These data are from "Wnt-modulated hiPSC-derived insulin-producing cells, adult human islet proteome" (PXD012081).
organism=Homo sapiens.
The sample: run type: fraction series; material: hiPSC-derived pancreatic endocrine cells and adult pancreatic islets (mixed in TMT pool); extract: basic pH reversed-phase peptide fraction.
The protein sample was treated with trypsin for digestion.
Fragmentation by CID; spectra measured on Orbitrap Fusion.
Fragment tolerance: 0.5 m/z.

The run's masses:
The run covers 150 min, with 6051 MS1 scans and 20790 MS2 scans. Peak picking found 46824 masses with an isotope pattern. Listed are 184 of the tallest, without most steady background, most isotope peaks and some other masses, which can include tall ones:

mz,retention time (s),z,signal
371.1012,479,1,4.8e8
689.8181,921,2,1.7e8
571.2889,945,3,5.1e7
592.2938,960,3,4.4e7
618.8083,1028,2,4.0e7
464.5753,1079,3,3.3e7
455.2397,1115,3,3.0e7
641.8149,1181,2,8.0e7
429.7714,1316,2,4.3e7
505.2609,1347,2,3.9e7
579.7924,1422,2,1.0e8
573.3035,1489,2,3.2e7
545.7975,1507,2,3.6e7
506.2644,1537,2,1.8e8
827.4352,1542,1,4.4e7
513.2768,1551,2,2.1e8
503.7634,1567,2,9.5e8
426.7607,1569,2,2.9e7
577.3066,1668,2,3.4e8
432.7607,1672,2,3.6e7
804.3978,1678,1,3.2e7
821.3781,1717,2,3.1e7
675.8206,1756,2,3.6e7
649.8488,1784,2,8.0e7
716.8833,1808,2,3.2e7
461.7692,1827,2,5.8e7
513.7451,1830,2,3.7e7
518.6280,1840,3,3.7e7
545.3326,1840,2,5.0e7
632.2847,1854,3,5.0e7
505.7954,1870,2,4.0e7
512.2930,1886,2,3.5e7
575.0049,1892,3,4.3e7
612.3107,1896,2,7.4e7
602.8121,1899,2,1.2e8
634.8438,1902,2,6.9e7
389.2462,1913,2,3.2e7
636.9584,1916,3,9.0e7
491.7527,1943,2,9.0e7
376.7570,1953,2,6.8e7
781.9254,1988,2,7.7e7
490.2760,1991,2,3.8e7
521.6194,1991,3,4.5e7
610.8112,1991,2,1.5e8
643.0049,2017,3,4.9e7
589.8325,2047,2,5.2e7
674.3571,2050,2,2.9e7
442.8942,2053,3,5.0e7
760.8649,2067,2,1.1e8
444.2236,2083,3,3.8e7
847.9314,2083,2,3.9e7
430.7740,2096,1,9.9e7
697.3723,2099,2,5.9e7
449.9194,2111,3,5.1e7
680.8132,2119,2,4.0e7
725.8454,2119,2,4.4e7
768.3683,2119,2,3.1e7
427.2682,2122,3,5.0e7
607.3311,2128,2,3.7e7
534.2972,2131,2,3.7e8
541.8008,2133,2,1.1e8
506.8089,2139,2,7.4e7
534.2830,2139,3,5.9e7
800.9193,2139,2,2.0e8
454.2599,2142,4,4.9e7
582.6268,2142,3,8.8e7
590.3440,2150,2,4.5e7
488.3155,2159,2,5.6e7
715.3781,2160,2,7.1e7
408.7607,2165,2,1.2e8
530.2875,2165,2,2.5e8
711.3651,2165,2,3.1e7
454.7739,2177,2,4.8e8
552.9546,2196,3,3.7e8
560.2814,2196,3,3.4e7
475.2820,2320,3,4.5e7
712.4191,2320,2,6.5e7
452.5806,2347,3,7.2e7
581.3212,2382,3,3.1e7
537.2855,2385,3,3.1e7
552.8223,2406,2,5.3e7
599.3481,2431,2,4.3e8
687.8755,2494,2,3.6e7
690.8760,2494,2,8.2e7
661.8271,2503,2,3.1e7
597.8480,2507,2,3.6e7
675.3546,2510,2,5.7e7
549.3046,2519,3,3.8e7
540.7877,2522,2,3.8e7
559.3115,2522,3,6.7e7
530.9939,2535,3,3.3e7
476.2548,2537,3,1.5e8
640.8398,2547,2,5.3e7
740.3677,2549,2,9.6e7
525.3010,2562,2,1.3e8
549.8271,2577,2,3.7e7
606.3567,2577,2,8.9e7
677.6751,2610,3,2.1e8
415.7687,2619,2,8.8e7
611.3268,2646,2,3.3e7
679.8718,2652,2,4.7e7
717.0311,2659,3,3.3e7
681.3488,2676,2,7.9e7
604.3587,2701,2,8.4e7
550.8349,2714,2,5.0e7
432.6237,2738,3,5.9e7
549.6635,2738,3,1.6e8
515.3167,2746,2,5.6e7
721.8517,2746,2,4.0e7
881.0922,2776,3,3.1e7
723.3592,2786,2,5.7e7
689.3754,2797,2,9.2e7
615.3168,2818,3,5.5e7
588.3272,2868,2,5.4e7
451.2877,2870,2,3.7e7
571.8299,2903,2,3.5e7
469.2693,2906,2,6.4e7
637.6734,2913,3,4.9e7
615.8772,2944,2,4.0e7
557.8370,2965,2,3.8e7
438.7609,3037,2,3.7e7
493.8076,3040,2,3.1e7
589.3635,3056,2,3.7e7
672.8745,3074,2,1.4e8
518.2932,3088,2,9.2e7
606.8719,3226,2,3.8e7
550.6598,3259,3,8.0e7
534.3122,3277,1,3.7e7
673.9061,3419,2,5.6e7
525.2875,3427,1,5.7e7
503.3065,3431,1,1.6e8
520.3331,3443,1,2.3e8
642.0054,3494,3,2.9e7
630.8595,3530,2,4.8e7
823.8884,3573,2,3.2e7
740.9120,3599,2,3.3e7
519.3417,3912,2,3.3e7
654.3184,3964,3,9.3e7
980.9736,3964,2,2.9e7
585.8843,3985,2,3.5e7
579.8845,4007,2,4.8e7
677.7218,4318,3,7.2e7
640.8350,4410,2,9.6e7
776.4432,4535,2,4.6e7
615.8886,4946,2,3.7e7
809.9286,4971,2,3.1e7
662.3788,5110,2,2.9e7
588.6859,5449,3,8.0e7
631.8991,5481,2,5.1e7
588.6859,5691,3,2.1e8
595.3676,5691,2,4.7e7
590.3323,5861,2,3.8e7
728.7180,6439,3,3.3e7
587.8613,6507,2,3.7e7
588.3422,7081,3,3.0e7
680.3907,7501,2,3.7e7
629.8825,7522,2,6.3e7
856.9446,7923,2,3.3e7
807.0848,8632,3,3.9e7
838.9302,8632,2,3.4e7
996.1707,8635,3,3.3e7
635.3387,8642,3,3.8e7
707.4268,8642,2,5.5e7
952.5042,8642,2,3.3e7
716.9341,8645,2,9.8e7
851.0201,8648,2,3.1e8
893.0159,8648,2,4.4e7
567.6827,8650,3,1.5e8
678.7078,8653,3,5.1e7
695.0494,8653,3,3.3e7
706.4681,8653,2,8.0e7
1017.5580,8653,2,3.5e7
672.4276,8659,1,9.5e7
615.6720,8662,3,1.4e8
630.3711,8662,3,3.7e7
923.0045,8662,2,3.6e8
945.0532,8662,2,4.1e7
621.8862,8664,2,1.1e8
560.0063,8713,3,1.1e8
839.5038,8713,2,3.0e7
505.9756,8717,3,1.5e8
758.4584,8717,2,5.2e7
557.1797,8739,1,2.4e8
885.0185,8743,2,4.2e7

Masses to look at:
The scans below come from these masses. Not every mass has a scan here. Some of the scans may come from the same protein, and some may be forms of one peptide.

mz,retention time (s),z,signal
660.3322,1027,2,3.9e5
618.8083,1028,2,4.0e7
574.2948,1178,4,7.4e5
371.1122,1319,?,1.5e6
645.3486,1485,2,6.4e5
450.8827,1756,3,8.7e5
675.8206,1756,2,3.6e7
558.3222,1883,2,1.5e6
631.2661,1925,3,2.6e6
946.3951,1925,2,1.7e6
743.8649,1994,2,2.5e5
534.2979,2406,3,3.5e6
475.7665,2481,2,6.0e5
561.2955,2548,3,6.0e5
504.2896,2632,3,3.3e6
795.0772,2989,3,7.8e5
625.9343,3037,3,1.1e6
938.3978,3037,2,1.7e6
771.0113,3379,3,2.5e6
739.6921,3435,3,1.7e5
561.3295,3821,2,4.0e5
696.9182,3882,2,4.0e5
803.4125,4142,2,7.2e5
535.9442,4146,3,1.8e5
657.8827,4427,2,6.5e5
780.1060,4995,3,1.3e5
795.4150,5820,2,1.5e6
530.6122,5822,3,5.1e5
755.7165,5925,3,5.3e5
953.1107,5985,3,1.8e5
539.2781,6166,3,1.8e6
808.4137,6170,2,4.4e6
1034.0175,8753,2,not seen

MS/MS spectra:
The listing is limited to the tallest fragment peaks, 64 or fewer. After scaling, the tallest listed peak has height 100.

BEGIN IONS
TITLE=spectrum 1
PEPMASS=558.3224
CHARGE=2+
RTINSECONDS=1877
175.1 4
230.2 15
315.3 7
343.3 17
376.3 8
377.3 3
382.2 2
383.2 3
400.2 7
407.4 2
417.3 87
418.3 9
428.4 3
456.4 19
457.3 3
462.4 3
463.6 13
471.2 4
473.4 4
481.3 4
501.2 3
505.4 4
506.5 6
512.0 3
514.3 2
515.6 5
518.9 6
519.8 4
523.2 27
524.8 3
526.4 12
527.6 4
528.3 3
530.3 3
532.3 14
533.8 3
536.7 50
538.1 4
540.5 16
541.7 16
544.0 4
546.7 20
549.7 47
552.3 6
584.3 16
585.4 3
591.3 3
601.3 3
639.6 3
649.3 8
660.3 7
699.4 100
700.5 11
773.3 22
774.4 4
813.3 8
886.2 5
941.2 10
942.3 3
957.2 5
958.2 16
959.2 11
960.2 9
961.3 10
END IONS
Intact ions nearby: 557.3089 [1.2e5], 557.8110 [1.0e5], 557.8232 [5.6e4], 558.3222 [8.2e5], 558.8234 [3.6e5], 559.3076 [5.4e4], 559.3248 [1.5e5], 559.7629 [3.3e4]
Fragment ions:
175.1: y1
417.3: y3
532.3: y4
660.3: y5
773.3: y6
343.3: b1
456.4: b2
584.3: b3
699.4: b4
813.3: b5
400.2: y3-NH3
514.3: y4-H2O
315.3: a1
428.4: a2
549.7: prec-H2O 2+
418.3: y3 isotope
457.3: b2 isotope
585.4: b3 isotope
700.5: b4 isotope
774.4: y6 isotope
Rank 1: (tmt)-LLQDNQR
Estimated probability: 0.99
Alternative assignments: none

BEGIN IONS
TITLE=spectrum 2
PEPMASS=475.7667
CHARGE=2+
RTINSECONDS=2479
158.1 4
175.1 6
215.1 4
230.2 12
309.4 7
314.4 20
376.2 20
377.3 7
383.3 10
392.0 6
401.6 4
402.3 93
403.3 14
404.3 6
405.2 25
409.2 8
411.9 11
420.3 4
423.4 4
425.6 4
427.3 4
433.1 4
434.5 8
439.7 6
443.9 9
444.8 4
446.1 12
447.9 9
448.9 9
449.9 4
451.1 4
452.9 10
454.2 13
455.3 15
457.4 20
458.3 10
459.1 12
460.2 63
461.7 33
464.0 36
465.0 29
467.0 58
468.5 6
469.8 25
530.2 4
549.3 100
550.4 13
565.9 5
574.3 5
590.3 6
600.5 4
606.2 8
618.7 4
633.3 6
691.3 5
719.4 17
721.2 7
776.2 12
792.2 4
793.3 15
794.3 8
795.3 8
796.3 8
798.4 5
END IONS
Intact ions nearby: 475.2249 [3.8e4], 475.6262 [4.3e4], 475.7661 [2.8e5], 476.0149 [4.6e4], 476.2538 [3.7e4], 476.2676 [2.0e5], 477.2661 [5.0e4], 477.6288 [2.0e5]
Fragment ions:
175.1: y1
402.3: y4
574.3: y6
434.5: b2
549.3: b3
719.4: b5
158.1: y1-NH3
215.1: y2-NH3
467.0: prec-H2O 2+
403.3: y4 isotope
550.4: b3 isotope
Rank 1: (tmt)-FGDGIGR
Estimated probability: 0.95
Alternative assignments: none

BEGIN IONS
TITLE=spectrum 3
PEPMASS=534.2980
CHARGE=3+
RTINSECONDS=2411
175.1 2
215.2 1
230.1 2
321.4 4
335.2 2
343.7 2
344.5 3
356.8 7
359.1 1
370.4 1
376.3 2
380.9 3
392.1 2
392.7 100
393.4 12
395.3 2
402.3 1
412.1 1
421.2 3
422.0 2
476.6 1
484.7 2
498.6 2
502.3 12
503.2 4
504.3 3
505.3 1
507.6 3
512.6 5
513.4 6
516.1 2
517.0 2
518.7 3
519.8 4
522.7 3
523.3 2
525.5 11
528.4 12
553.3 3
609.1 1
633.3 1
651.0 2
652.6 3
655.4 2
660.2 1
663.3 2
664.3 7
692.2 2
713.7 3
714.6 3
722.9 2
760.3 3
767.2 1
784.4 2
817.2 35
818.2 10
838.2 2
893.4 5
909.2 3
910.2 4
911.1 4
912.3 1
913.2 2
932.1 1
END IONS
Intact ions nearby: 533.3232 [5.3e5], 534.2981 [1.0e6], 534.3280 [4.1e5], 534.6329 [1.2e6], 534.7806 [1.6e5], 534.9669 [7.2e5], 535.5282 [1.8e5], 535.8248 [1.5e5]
Fragment ions:
175.1: y1
760.3: y6
380.9: y6 2+
817.2: y7
784.4: b5
392.7: b5 2+
421.2: b6 2+
664.3: b10 2+
528.4: prec-H2O 3+
818.2: y7 isotope
Rank 1: (tmt)-RALVDGPC(cam)TQVR
Estimated probability: 0.99
Alternative assignments: none

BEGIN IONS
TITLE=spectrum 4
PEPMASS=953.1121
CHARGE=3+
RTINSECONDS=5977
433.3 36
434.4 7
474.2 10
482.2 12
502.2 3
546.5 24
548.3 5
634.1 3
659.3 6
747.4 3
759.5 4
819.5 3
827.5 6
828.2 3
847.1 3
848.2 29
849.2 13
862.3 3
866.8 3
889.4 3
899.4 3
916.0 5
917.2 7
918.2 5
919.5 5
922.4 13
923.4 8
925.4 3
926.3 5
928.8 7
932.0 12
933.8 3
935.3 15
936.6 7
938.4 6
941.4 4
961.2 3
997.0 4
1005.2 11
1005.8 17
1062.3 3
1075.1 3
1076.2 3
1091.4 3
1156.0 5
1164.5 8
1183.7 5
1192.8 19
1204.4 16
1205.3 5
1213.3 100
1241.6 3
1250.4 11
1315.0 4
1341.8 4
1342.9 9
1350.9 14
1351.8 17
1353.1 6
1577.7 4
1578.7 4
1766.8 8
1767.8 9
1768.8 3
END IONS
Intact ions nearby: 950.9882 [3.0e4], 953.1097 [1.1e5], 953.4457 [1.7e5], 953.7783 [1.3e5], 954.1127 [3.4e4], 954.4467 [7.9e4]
Fragment ions:
433.3: y2
548.3: y3
1091.4: y7
546.5: y7 2+
747.4: y11 2+
827.5: y12 2+
1005.8: y15 2+
1192.8: y18 2+
1250.4: y19 2+
474.2: b2
634.1: b3
848.2: b5
1204.4: b8
1766.8: b13
1213.3: b18 2+
932.0: b14-H2O 2+
434.4: y2 isotope
849.2: b5 isotope
1205.3: b8 isotope
1767.8: b13 isotope
Rank 1: (tmt)-EDC(cam)VDINEC(cam)SLSDNLC(cam)RN(deam)GK(tmt)
Estimated probability: 0.98
Alternative assignments: none

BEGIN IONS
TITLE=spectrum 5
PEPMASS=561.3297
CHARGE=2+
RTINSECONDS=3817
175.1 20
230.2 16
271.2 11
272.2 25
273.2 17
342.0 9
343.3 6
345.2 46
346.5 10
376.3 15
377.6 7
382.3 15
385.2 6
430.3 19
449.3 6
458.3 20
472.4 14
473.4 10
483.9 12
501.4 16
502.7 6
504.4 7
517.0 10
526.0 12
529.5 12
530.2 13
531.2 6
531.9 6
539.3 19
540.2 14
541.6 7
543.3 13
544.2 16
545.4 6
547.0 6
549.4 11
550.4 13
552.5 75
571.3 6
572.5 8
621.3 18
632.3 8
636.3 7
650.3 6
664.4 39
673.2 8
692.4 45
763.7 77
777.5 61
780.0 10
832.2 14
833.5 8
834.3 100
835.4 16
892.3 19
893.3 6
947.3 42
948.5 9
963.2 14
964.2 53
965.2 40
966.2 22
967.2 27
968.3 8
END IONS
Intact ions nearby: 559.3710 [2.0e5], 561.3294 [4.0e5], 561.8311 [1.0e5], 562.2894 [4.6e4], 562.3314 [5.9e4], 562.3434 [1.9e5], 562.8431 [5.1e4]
Fragment ions:
175.1: y1
501.4: y5
664.4: y6
777.5: y7
345.2: b1
458.3: b2
621.3: b3
692.4: b4
763.7: b5
271.2: y2-NH3
430.3: y4 or a2
552.5: prec-H2O 2+
Rank 1: (tmt)-DIYAAAIR
Estimated probability: 0.99
Alternative assignments: none

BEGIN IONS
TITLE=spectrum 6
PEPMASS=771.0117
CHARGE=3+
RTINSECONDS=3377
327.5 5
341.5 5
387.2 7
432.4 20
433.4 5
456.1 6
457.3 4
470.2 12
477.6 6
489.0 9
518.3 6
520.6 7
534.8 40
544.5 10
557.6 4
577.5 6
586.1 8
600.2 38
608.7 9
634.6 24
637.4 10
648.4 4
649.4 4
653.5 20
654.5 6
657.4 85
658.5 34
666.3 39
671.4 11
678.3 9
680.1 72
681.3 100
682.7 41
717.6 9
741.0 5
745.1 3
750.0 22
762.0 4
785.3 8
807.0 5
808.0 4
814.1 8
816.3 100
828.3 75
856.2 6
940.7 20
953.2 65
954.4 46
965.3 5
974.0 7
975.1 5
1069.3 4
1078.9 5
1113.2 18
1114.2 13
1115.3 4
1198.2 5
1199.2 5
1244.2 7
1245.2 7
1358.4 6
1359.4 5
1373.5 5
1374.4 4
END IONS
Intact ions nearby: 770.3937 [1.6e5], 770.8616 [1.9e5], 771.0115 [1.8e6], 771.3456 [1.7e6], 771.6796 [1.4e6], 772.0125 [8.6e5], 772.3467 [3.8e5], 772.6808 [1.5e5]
Fragment ions:
432.4: y3
657.4: y5
785.3: y6
856.2: y7
953.2: y8
1373.5: y11
816.3: y13 2+
544.5: b3
681.3: b4
600.2: b8 2+
1358.4: b9
680.1: b9 2+
828.3: b12 2+
940.7: b14 2+
678.3: y11-H2O 2+
653.5: a4
470.2: b6 2+ or b2-NH3
433.4: y3 isotope
658.5: y5 isotope
1359.4: b9 isotope
1374.4: y11 isotope
Rank 1: (tmt)-AWGHPC(cam)EMC(cam)PAQPQPC(cam)R
Estimated probability: 0.99
Alternative assignments: none

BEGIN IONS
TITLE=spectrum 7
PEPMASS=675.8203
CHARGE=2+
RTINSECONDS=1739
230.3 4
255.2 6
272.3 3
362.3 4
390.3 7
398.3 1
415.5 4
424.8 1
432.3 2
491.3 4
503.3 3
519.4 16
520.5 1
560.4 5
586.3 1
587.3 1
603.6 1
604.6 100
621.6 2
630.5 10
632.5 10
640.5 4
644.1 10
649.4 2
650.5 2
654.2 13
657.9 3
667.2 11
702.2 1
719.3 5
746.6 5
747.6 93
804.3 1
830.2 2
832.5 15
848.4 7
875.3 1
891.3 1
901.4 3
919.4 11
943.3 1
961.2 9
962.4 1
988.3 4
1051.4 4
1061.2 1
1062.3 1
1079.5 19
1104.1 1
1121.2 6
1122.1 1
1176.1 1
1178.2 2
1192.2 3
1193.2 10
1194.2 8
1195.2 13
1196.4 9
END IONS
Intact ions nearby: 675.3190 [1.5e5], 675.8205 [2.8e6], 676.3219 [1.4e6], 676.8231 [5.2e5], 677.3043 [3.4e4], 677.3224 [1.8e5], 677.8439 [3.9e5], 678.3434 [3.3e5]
Fragment ions:
272.3: y2
432.3: y3
503.3: y4
719.3: y6
832.5: y7
390.3: b1
519.4: b2
632.5: b3
747.6: b4
848.4: b5
919.4: b6
1079.5: b7
255.2: y2-NH3
901.4: b6-H2O
362.3: a1
491.3: a2
604.6: y5 or a3
667.2: prec-H2O 2+
520.5: b2 isotope
Rank 1: (tmt)-C(cam)ELDTAC(cam)PR
Estimated probability: 0.99
Alternative assignments: none

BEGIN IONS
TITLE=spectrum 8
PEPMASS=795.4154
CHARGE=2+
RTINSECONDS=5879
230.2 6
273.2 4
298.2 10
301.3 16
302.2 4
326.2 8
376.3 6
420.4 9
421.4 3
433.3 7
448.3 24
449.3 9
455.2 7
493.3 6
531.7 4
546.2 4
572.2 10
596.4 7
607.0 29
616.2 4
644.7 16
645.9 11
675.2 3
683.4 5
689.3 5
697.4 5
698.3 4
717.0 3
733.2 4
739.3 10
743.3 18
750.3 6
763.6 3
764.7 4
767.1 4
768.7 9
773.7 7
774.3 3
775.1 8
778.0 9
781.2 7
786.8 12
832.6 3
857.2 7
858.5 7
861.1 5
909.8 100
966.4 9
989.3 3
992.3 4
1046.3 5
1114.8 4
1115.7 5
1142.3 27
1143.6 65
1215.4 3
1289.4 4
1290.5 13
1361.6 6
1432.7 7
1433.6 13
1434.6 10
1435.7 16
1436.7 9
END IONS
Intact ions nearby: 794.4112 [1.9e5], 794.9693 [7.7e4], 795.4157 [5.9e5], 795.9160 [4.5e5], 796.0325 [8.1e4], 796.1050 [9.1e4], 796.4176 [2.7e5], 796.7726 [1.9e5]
Fragment ions:
376.3: y1
433.3: y2
596.4: y3
697.4: y4
1142.3: y8
572.2: y8 2+
301.3: b1
448.3: b2
273.2: a1
420.4: a2
966.4: a7
449.3: b2 isotope
Rank 1: (tmt)-AFPGMC(cam)TYGK(tmt)
Estimated probability: 0.99
Alternative assignments: none

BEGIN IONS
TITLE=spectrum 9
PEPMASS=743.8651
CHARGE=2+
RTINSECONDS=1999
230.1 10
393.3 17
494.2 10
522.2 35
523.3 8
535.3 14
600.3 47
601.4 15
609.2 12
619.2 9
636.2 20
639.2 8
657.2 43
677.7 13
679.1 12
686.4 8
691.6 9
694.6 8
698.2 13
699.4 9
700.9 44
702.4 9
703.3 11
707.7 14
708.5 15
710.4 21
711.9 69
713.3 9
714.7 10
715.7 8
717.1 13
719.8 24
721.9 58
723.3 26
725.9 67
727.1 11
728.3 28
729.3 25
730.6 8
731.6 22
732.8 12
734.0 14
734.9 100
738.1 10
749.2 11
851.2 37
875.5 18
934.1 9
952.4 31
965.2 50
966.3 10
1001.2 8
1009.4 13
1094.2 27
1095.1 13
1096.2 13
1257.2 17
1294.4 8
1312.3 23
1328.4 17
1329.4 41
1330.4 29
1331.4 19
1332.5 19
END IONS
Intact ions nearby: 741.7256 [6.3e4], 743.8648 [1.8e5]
Fragment ions:
535.3: y5
636.2: y6
749.2: y7
965.2: y9
1094.2: y10
393.3: b1
522.2: b2
609.2: b3
738.1: b4
851.2: b5
952.4: b6
1009.4: b7
1312.3: b10
1294.4: b10-H2O
494.2: a2
734.9: prec-H2O 2+
523.3: b2 isotope
966.3: y9 isotope
1095.1: y10 isotope
Rank 1: (tmt)-YESELTGSSER
Estimated probability: 0.99
Alternative assignments: none

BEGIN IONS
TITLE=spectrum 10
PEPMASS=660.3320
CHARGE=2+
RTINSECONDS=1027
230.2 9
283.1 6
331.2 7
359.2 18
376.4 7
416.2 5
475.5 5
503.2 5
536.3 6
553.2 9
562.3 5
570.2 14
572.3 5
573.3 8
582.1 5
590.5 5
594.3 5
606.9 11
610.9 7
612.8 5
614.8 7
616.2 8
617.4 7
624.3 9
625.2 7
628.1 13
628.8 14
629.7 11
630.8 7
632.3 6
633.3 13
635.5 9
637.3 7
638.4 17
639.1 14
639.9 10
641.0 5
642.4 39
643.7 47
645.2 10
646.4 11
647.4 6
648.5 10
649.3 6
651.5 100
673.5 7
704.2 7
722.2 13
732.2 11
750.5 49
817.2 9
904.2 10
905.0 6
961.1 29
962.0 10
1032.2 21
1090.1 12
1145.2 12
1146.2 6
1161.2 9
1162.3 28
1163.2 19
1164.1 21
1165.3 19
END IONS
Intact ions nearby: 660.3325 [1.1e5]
Fragment ions:
570.2: y5
817.2: y7
961.1: y9
359.2: b1
503.2: b3
750.5: b5
1032.2: b8
1145.2: b9
553.2: y5-NH3
572.3: b4-H2O
732.2: b5-H2O
331.2: a1
562.3: a4
904.2: b7 or y8
651.5: prec-H2O 2+
962.0: y9 isotope
1146.2: b9 isotope
Rank 1: (tmt)-EGSSC(cam)PGQLR
Estimated probability: 0.99
Alternative assignments: none

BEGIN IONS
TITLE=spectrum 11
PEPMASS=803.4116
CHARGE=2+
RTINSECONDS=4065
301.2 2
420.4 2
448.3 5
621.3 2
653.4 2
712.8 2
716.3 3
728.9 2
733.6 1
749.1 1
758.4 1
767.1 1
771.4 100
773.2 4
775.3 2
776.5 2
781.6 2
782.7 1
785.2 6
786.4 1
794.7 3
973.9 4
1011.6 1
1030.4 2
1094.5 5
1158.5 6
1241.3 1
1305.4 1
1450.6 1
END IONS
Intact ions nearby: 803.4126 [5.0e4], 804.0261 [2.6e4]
Relative to scan 8, this peptide measures about 15.99 Da heavier. The peaks in common include that scan's b1 and b2. Shifted by that mass: that scan's y8 to 1158.5.
Fragment ions:
1158.5: y8
653.4: y9 2+
301.2: b1
448.3: b2
794.7: prec-H2O 2+
Rank 1: (tmt)-AFPGM(ox)C(cam)TYGK(tmt)
Estimated probability: 0.90
Alternative assignments: none

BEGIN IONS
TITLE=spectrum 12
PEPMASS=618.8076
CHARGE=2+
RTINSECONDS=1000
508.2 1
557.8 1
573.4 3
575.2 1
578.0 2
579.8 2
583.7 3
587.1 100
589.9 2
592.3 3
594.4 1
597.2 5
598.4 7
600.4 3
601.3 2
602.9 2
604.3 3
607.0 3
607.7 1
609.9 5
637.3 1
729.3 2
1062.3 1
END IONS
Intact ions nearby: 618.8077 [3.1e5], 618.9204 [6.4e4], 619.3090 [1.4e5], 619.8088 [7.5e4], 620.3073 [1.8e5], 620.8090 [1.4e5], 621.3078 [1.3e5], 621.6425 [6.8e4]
Fragment ions:
600.4: b3
729.3: b4
609.9: prec-H2O 2+
Rank 1: (tmt)-LQEEGM(ox)ER
Estimated probability: 0.90
Alternative assignments: none

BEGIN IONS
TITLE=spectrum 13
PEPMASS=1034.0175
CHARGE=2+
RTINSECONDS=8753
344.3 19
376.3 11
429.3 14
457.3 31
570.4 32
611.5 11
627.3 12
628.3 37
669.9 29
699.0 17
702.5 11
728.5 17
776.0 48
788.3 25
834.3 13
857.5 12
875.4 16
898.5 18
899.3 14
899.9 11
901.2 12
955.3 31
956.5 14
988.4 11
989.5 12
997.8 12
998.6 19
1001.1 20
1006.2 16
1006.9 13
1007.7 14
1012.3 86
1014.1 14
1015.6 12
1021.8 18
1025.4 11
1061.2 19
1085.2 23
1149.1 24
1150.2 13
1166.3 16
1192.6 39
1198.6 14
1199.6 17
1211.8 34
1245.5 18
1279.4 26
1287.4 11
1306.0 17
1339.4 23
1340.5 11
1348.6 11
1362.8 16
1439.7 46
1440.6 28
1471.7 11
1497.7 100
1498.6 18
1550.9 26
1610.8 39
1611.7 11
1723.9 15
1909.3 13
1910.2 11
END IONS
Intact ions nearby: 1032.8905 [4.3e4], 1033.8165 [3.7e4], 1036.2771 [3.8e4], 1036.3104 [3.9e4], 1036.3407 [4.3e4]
Fragment ions:
628.3: y6
788.3: y7
1192.6: y10
1339.4: y11
1440.6: y12
1497.7: y13
1610.8: y14
1723.9: y15
344.3: b1
457.3: b2
570.4: b3
627.3: b4
728.5: b5
1439.7: b10
857.5: b6-H2O
989.5: b7-NH3
429.3: a2
1340.5: y11 isotope
1498.6: y13 isotope
1611.7: y14 isotope
Rank 1: (tmt)-NLIGTFMC(cam)IC(cam)PPGMAR
Estimated probability: 0.99
Alternative assignments: none

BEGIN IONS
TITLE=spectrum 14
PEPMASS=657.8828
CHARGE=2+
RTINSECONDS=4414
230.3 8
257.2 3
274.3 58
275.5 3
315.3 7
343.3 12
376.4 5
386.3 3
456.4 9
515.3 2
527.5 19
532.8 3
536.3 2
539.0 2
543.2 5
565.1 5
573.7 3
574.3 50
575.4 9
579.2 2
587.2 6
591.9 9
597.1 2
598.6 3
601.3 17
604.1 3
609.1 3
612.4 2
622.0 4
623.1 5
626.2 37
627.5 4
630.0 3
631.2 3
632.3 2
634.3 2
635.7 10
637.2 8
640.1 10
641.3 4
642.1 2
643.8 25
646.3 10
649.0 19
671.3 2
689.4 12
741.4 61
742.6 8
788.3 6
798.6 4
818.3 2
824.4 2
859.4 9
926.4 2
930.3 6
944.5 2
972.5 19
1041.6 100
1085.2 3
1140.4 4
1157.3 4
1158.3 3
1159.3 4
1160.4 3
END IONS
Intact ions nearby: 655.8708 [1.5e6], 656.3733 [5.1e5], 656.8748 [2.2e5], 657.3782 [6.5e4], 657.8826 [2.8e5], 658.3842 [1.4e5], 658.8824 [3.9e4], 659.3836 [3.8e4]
Fragment ions:
274.3: y2
574.3: y5
689.4: y6
859.4: y8
972.5: y9
343.3: b1
456.4: b2
527.5: b3
741.4: b5
798.6: b6
1041.6: b8
257.2: y2-NH3
671.3: y6-H2O
315.3: a1
598.6: a4
649.0: prec-H2O 2+
575.4: y5 isotope
Rank 1: (tmt)-ILAVN(deam)GQDVR
Estimated probability: 0.99
Alternative assignments: none

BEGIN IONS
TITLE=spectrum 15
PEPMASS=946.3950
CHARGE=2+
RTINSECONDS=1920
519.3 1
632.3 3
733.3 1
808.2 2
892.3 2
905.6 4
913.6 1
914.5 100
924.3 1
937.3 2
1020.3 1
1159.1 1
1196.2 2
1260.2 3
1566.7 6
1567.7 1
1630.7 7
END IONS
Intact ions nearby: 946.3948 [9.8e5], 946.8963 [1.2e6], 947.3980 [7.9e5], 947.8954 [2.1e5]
Fragment ions:
632.3: y6
808.2: b4
1260.2: b8
1630.7: b12
Rank 1: (tmt)-C(cam)EC(cam)EM(ox)GFTPASDSR
Estimated probability: 0.90
Alternative assignments: none

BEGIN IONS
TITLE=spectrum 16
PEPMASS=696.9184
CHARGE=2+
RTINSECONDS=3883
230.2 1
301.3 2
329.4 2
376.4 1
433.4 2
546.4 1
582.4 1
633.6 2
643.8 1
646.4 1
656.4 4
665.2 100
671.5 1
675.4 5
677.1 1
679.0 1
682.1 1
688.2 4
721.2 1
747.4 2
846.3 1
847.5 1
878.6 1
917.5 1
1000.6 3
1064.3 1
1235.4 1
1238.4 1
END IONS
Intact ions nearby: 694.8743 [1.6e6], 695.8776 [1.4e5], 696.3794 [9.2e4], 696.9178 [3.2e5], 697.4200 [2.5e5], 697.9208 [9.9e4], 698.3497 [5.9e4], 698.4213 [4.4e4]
Fragment ions:
433.4: y2
546.4: y3
747.4: y5
646.4: b4
1000.6: b8-NH3
688.2: prec-H2O 2+
Rank 1: (tmt)-VM(ox)AVNSIGK(tmt)
Estimated probability: 0.90
Alternative assignments: none

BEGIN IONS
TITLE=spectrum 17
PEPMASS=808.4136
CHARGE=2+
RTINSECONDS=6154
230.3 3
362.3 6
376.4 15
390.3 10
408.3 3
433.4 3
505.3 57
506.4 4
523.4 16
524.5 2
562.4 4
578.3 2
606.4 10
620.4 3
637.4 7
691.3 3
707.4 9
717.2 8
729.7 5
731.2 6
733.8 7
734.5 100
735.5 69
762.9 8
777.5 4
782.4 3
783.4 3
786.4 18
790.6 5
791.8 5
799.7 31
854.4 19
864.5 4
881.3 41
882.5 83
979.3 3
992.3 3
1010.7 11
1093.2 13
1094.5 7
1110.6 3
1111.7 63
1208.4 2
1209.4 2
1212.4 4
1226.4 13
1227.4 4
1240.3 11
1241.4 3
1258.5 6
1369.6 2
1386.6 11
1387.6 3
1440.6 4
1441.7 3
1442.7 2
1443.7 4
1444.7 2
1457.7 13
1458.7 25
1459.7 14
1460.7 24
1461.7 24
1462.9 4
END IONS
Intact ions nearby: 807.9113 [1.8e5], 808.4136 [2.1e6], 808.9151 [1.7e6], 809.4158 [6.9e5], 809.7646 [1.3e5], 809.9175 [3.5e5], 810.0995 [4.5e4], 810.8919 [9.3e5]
Fragment ions:
376.4: y1
523.4: y2
637.4: y3
734.5: y4
1010.7: y6
1111.7: y7
390.3: b1
505.3: b2
606.4: b3
882.5: b5
620.4: y3-NH3
362.3: a1
578.3: a3
707.4: a4
799.7: prec-H2O 2+
524.5: y2 isotope
Rank 1: (tmt)-C(cam)DTEFPNFK(tmt)
Estimated probability: 0.99
Alternative assignments: none

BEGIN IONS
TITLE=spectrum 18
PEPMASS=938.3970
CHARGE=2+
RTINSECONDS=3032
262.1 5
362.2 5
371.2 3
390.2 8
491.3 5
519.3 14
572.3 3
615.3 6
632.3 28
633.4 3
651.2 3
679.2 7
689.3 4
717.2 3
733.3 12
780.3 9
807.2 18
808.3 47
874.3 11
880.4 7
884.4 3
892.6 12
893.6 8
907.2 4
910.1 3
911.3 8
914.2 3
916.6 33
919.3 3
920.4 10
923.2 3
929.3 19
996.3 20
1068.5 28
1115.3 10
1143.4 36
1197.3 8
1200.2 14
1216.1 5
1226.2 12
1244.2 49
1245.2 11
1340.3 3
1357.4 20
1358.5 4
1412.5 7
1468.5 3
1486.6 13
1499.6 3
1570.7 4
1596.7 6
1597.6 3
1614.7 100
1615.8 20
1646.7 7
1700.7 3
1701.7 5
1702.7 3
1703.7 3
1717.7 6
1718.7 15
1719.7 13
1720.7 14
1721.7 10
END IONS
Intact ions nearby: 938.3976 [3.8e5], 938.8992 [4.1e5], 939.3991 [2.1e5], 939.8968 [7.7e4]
Against scan 15, this peptide measures about 16.00 Da lighter. Shared peaks include scan 15's b4 and y6. Moved by the same mass: that scan's b8 to 1244.2, b12 to 1614.7.
Fragment ions:
262.1: y2
632.3: y6
733.3: y7
880.4: y8
1068.5: y10
1357.4: y12
1486.6: y13
390.2: b1
519.3: b2
679.2: b3
808.3: b4
996.3: b6
1143.4: b7
1244.2: b8
1412.5: b10
1499.6: b11
1614.7: b12
1701.7: b13
615.3: y6-NH3
919.3: y9-H2O
920.4: y9-NH3
1468.5: y13-H2O
1596.7: b12-H2O
362.2: a1
491.3: a2
651.2: a3
780.3: a4
911.3: a5
929.3: prec-H2O 2+
633.4: y6 isotope
1245.2: b8 isotope
1358.5: y12 isotope
1597.6: b12-H2O isotope
1615.8: b12 isotope
1702.7: b13 isotope
Rank 1: (tmt)-C(cam)EC(cam)EMGFTPASDSR
Estimated probability: 0.99
Alternative assignments: none

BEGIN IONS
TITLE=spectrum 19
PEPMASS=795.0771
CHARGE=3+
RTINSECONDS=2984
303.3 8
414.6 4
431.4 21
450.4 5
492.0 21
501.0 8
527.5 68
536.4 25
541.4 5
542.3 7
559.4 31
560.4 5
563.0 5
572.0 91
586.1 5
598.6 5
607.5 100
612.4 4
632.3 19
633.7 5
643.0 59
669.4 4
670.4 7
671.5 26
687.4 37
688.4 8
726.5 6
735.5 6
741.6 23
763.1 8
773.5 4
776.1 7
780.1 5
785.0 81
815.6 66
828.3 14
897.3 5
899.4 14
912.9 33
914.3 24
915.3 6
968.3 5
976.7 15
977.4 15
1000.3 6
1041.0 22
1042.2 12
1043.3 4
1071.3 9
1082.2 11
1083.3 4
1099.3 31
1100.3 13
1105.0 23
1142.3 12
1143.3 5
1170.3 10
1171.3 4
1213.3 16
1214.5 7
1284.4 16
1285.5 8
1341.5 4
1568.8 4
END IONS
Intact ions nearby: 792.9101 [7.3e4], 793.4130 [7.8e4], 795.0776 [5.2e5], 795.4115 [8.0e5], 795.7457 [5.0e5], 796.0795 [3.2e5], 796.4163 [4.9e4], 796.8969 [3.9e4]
Fragment ions:
303.3: y2
431.4: y3
559.4: y4
687.4: y5
815.6: y6
914.3: y7
1099.3: y9
586.1: y10 2+
632.3: b4
899.4: b7
501.0: b8 2+
1071.3: b9
536.4: b9 2+
1142.3: b10
572.0: b10 2+
607.5: b11 2+
1284.4: b12
643.0: b12 2+
671.5: b13 2+
735.5: b14 2+
1568.8: b15
785.0: b15 2+
912.9: b17 2+
977.4: b18 2+
1041.0: b19 2+
1105.0: b20 2+
542.3: y4-NH3
669.4: y5-H2O
670.4: y5-NH3
726.5: b14-H2O 2+
776.1: b15-H2O 2+
828.3: b6 or y16 2+
560.4: y4 isotope
688.4: y5 isotope
915.3: y7 isotope
1100.3: y9 isotope
1143.3: b10 isotope
1285.5: b12 isotope
Rank 1: (tmt)-EDSAPVATAAAAGQVQQQQQR
Estimated probability: 0.99
Alternative assignments: none

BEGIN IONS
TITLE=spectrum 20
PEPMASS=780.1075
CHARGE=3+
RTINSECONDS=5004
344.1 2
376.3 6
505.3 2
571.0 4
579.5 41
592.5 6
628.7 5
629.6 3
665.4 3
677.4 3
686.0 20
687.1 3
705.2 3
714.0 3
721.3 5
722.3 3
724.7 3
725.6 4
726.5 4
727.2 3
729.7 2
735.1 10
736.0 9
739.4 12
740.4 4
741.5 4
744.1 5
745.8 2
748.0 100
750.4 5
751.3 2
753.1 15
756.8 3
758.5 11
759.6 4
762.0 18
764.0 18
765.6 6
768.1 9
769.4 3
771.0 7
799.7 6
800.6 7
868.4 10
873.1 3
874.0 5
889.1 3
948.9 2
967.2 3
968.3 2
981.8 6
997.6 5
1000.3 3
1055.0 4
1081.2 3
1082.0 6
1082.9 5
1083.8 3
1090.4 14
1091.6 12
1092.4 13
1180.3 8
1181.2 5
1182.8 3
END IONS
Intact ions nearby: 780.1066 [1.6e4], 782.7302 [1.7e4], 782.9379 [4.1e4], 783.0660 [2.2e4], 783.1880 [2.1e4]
Fragment ions:
376.3: y1
505.3: y2
592.5: y3
739.4: y4
868.4: y5
997.6: y13 2+
344.1: b1
579.5: b6 2+
686.0: b8 2+
735.1: b9 2+
740.4: y4 isotope
Rank 1: (tmt)-NVQK(tmt)NDVNVEFSEK(tmt) selected as M+1
Estimated probability: 0.99
Alternative assignments: none

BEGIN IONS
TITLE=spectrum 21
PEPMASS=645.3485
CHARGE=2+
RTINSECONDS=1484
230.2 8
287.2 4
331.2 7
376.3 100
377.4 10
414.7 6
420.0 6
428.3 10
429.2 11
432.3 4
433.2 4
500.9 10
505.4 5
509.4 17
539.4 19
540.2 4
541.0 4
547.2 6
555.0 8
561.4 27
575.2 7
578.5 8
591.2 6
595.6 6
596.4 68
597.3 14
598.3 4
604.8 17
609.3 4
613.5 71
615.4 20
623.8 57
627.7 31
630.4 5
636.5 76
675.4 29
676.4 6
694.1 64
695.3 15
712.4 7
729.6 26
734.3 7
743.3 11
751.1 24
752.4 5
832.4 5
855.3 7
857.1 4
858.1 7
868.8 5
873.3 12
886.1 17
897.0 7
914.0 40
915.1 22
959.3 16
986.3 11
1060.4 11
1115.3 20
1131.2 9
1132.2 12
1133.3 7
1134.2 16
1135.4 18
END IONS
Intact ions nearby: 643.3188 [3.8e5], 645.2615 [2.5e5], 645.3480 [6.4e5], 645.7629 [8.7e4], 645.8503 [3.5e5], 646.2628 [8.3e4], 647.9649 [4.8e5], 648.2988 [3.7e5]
Fragment ions:
615.4: y5
729.6: y6
959.3: y8
331.2: b1
432.3: b2
561.4: b3
675.4: b4
873.3: b6
986.3: b7
287.2: y2-NH3
712.4: y6-NH3
855.3: b6-H2O
636.5: prec-H2O 2+
676.4: b4 isotope
Rank 1: (tmt)-TTENPTLER
Estimated probability: 0.99
Alternative assignments: none

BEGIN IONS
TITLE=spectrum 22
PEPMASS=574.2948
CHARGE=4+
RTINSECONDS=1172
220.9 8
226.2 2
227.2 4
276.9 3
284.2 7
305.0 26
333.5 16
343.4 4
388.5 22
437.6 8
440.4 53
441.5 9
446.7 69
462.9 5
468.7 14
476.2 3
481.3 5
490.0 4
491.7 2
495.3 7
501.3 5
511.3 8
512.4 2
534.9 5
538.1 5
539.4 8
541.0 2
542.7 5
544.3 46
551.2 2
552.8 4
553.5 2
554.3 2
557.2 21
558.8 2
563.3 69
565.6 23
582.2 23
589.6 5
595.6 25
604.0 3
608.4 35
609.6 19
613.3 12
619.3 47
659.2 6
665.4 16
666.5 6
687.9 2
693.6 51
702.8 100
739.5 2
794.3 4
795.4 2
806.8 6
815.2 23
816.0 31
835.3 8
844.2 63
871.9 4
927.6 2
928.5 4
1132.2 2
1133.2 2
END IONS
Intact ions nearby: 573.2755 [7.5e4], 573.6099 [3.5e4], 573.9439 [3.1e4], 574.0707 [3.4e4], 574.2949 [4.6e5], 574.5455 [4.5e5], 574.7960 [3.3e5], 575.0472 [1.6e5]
Fragment ions:
440.4: y4
220.9: y4 2+
511.3: y5
608.4: y6
665.4: y7
446.7: y9 2+
490.0: y10 2+
871.9: y18 2+
481.3: b2
702.8: b12 2+
468.7: b12 3+
844.2: b15 2+
595.6: b16 3+
619.3: b17 3+
693.6: b12-H2O 2+
305.0: y6 2+ or b4 2+
333.5: y7 2+ or b5 2+
815.2: y16 2+ or b14 2+
441.5: y4 isotope
512.4: y5 isotope
Rank 1: (tmt)-NHAGGQRPDPGSPEGPAPPAR
Estimated probability: 0.99
Alternative assignments: none

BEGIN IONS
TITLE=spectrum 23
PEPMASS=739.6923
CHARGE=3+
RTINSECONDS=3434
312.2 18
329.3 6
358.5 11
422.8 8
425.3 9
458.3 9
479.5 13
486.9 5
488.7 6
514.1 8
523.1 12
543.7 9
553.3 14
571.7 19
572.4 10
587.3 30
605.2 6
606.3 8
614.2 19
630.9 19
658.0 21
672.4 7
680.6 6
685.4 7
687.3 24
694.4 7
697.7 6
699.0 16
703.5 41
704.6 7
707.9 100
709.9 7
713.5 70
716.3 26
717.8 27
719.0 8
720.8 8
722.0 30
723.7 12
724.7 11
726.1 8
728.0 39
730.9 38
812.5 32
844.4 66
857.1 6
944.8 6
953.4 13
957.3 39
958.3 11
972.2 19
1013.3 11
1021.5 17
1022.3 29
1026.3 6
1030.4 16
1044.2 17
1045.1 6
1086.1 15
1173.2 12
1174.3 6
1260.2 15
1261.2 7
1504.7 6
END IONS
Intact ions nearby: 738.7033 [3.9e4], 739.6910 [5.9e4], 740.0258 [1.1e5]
Fragment ions:
312.2: y2
425.3: y3
553.3: y4
713.5: y5
812.5: y6
972.2: y7
486.9: y7 2+
543.7: y8 2+
630.9: y10 2+
687.3: y11 2+
329.3: b1
458.3: b2
716.3: b4
844.4: b5
422.8: b5 2+
957.3: b6
479.5: b6 2+
703.5: b10 2+
1504.7: b11
953.4: b14 2+
1022.3: b15 2+
614.2: b9-H2O 2+
694.4: b10-H2O 2+
587.3: b3 or y9 2+
958.3: b6 isotope
Rank 1: (tmt)-VEEEQLSSNC(cam)VC(cam)QIHR
Estimated probability: 0.99
Alternative assignments: none

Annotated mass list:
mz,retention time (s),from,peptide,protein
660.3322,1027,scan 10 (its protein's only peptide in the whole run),(tmt)-EGSSC(cam)PGQLR,JRK (rests on one peptide)
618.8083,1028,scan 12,(tmt)-LQEEGM(ox)ER,LRSAM1
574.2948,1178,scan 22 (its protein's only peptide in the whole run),(tmt)-NHAGGQRPDPGSPEGPAPPAR,REM2 (rests on one peptide)
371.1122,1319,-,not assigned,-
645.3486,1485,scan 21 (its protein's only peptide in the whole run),(tmt)-TTENPTLER,ZFYVE26 (rests on one peptide)
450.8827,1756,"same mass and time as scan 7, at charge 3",(tmt)-C(cam)ELDTAC(cam)PR,FBN2
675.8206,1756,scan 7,(tmt)-C(cam)ELDTAC(cam)PR,FBN2
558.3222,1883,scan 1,(tmt)-LLQDNQR,LRSAM1
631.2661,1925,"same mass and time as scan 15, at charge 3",(tmt)-C(cam)EC(cam)EM(ox)GFTPASDSR,FBN2
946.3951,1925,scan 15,(tmt)-C(cam)EC(cam)EM(ox)GFTPASDSR,FBN2
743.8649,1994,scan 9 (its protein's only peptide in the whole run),(tmt)-YESELTGSSER,SLC45A1 (rests on one peptide)
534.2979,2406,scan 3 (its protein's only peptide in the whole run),(tmt)-RALVDGPC(cam)TQVR,RPL14 (rests on one peptide)
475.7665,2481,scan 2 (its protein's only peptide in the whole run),(tmt)-FGDGIGR,GRM2 (rests on one peptide)
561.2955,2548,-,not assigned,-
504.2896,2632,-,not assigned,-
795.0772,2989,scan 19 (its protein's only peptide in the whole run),(tmt)-EDSAPVATAAAAGQVQQQQQR,PPP1R14C (rests on one peptide)
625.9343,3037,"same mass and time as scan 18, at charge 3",(tmt)-C(cam)EC(cam)EMGFTPASDSR,FBN2
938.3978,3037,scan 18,(tmt)-C(cam)EC(cam)EMGFTPASDSR,FBN2
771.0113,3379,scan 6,(tmt)-AWGHPC(cam)EMC(cam)PAQPQPC(cam)R,FBN2
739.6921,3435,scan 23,(tmt)-VEEEQLSSNC(cam)VC(cam)QIHR,RPA1
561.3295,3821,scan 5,(tmt)-DIYAAAIR,HECTD4
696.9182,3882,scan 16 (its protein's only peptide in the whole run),(tmt)-VM(ox)AVNSIGK(tmt),NRCAM (rests on one peptide)
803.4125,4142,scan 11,(tmt)-AFPGM(ox)C(cam)TYGK(tmt),FBN2
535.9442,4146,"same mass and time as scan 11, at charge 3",(tmt)-AFPGM(ox)C(cam)TYGK(tmt),FBN2
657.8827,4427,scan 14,(tmt)-ILAVN(deam)GQDVR,SCRIB
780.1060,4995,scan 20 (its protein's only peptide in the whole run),(tmt)-NVQK(tmt)NDVNVEFSEK(tmt) selected as M+1,SUGT1 (rests on one peptide)
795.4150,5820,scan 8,(tmt)-AFPGMC(cam)TYGK(tmt),FBN2
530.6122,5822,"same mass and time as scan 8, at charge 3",(tmt)-AFPGMC(cam)TYGK(tmt),FBN2
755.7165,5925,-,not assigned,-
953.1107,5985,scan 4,(tmt)-EDC(cam)VDINEC(cam)SLSDNLC(cam)RN(deam)GK(tmt),FBN2
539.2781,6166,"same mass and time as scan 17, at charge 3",(tmt)-C(cam)DTEFPNFK(tmt),RPA1
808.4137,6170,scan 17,(tmt)-C(cam)DTEFPNFK(tmt),RPA1
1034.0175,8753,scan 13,(tmt)-NLIGTFMC(cam)IC(cam)PPGMAR,FBN2

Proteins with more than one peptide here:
- Scans 1 and 12: 2 peptides of E3 ubiquitin-protein ligase LRSAM1 (LRSAM1, Q6UWE0). These scans cover residues 342-348 and 565-572 of its 723 residues.
- Scans 4, 6, 7, 8, 11, 13, 15 and 18: 6 peptides of Fibrillin-2 (FBN2, P35556). These scans cover residues 246-262, 935-943, 1079-1088, 1196-1215, 1474-1487 and 2314-2329 of its 2912 residues.
- Scans 17 and 23: 2 peptides of Replication protein A 70 kDa DNA-binding subunit (RPA1, P27694). These scans cover residues 66-81 and 503-511 of its 616 residues.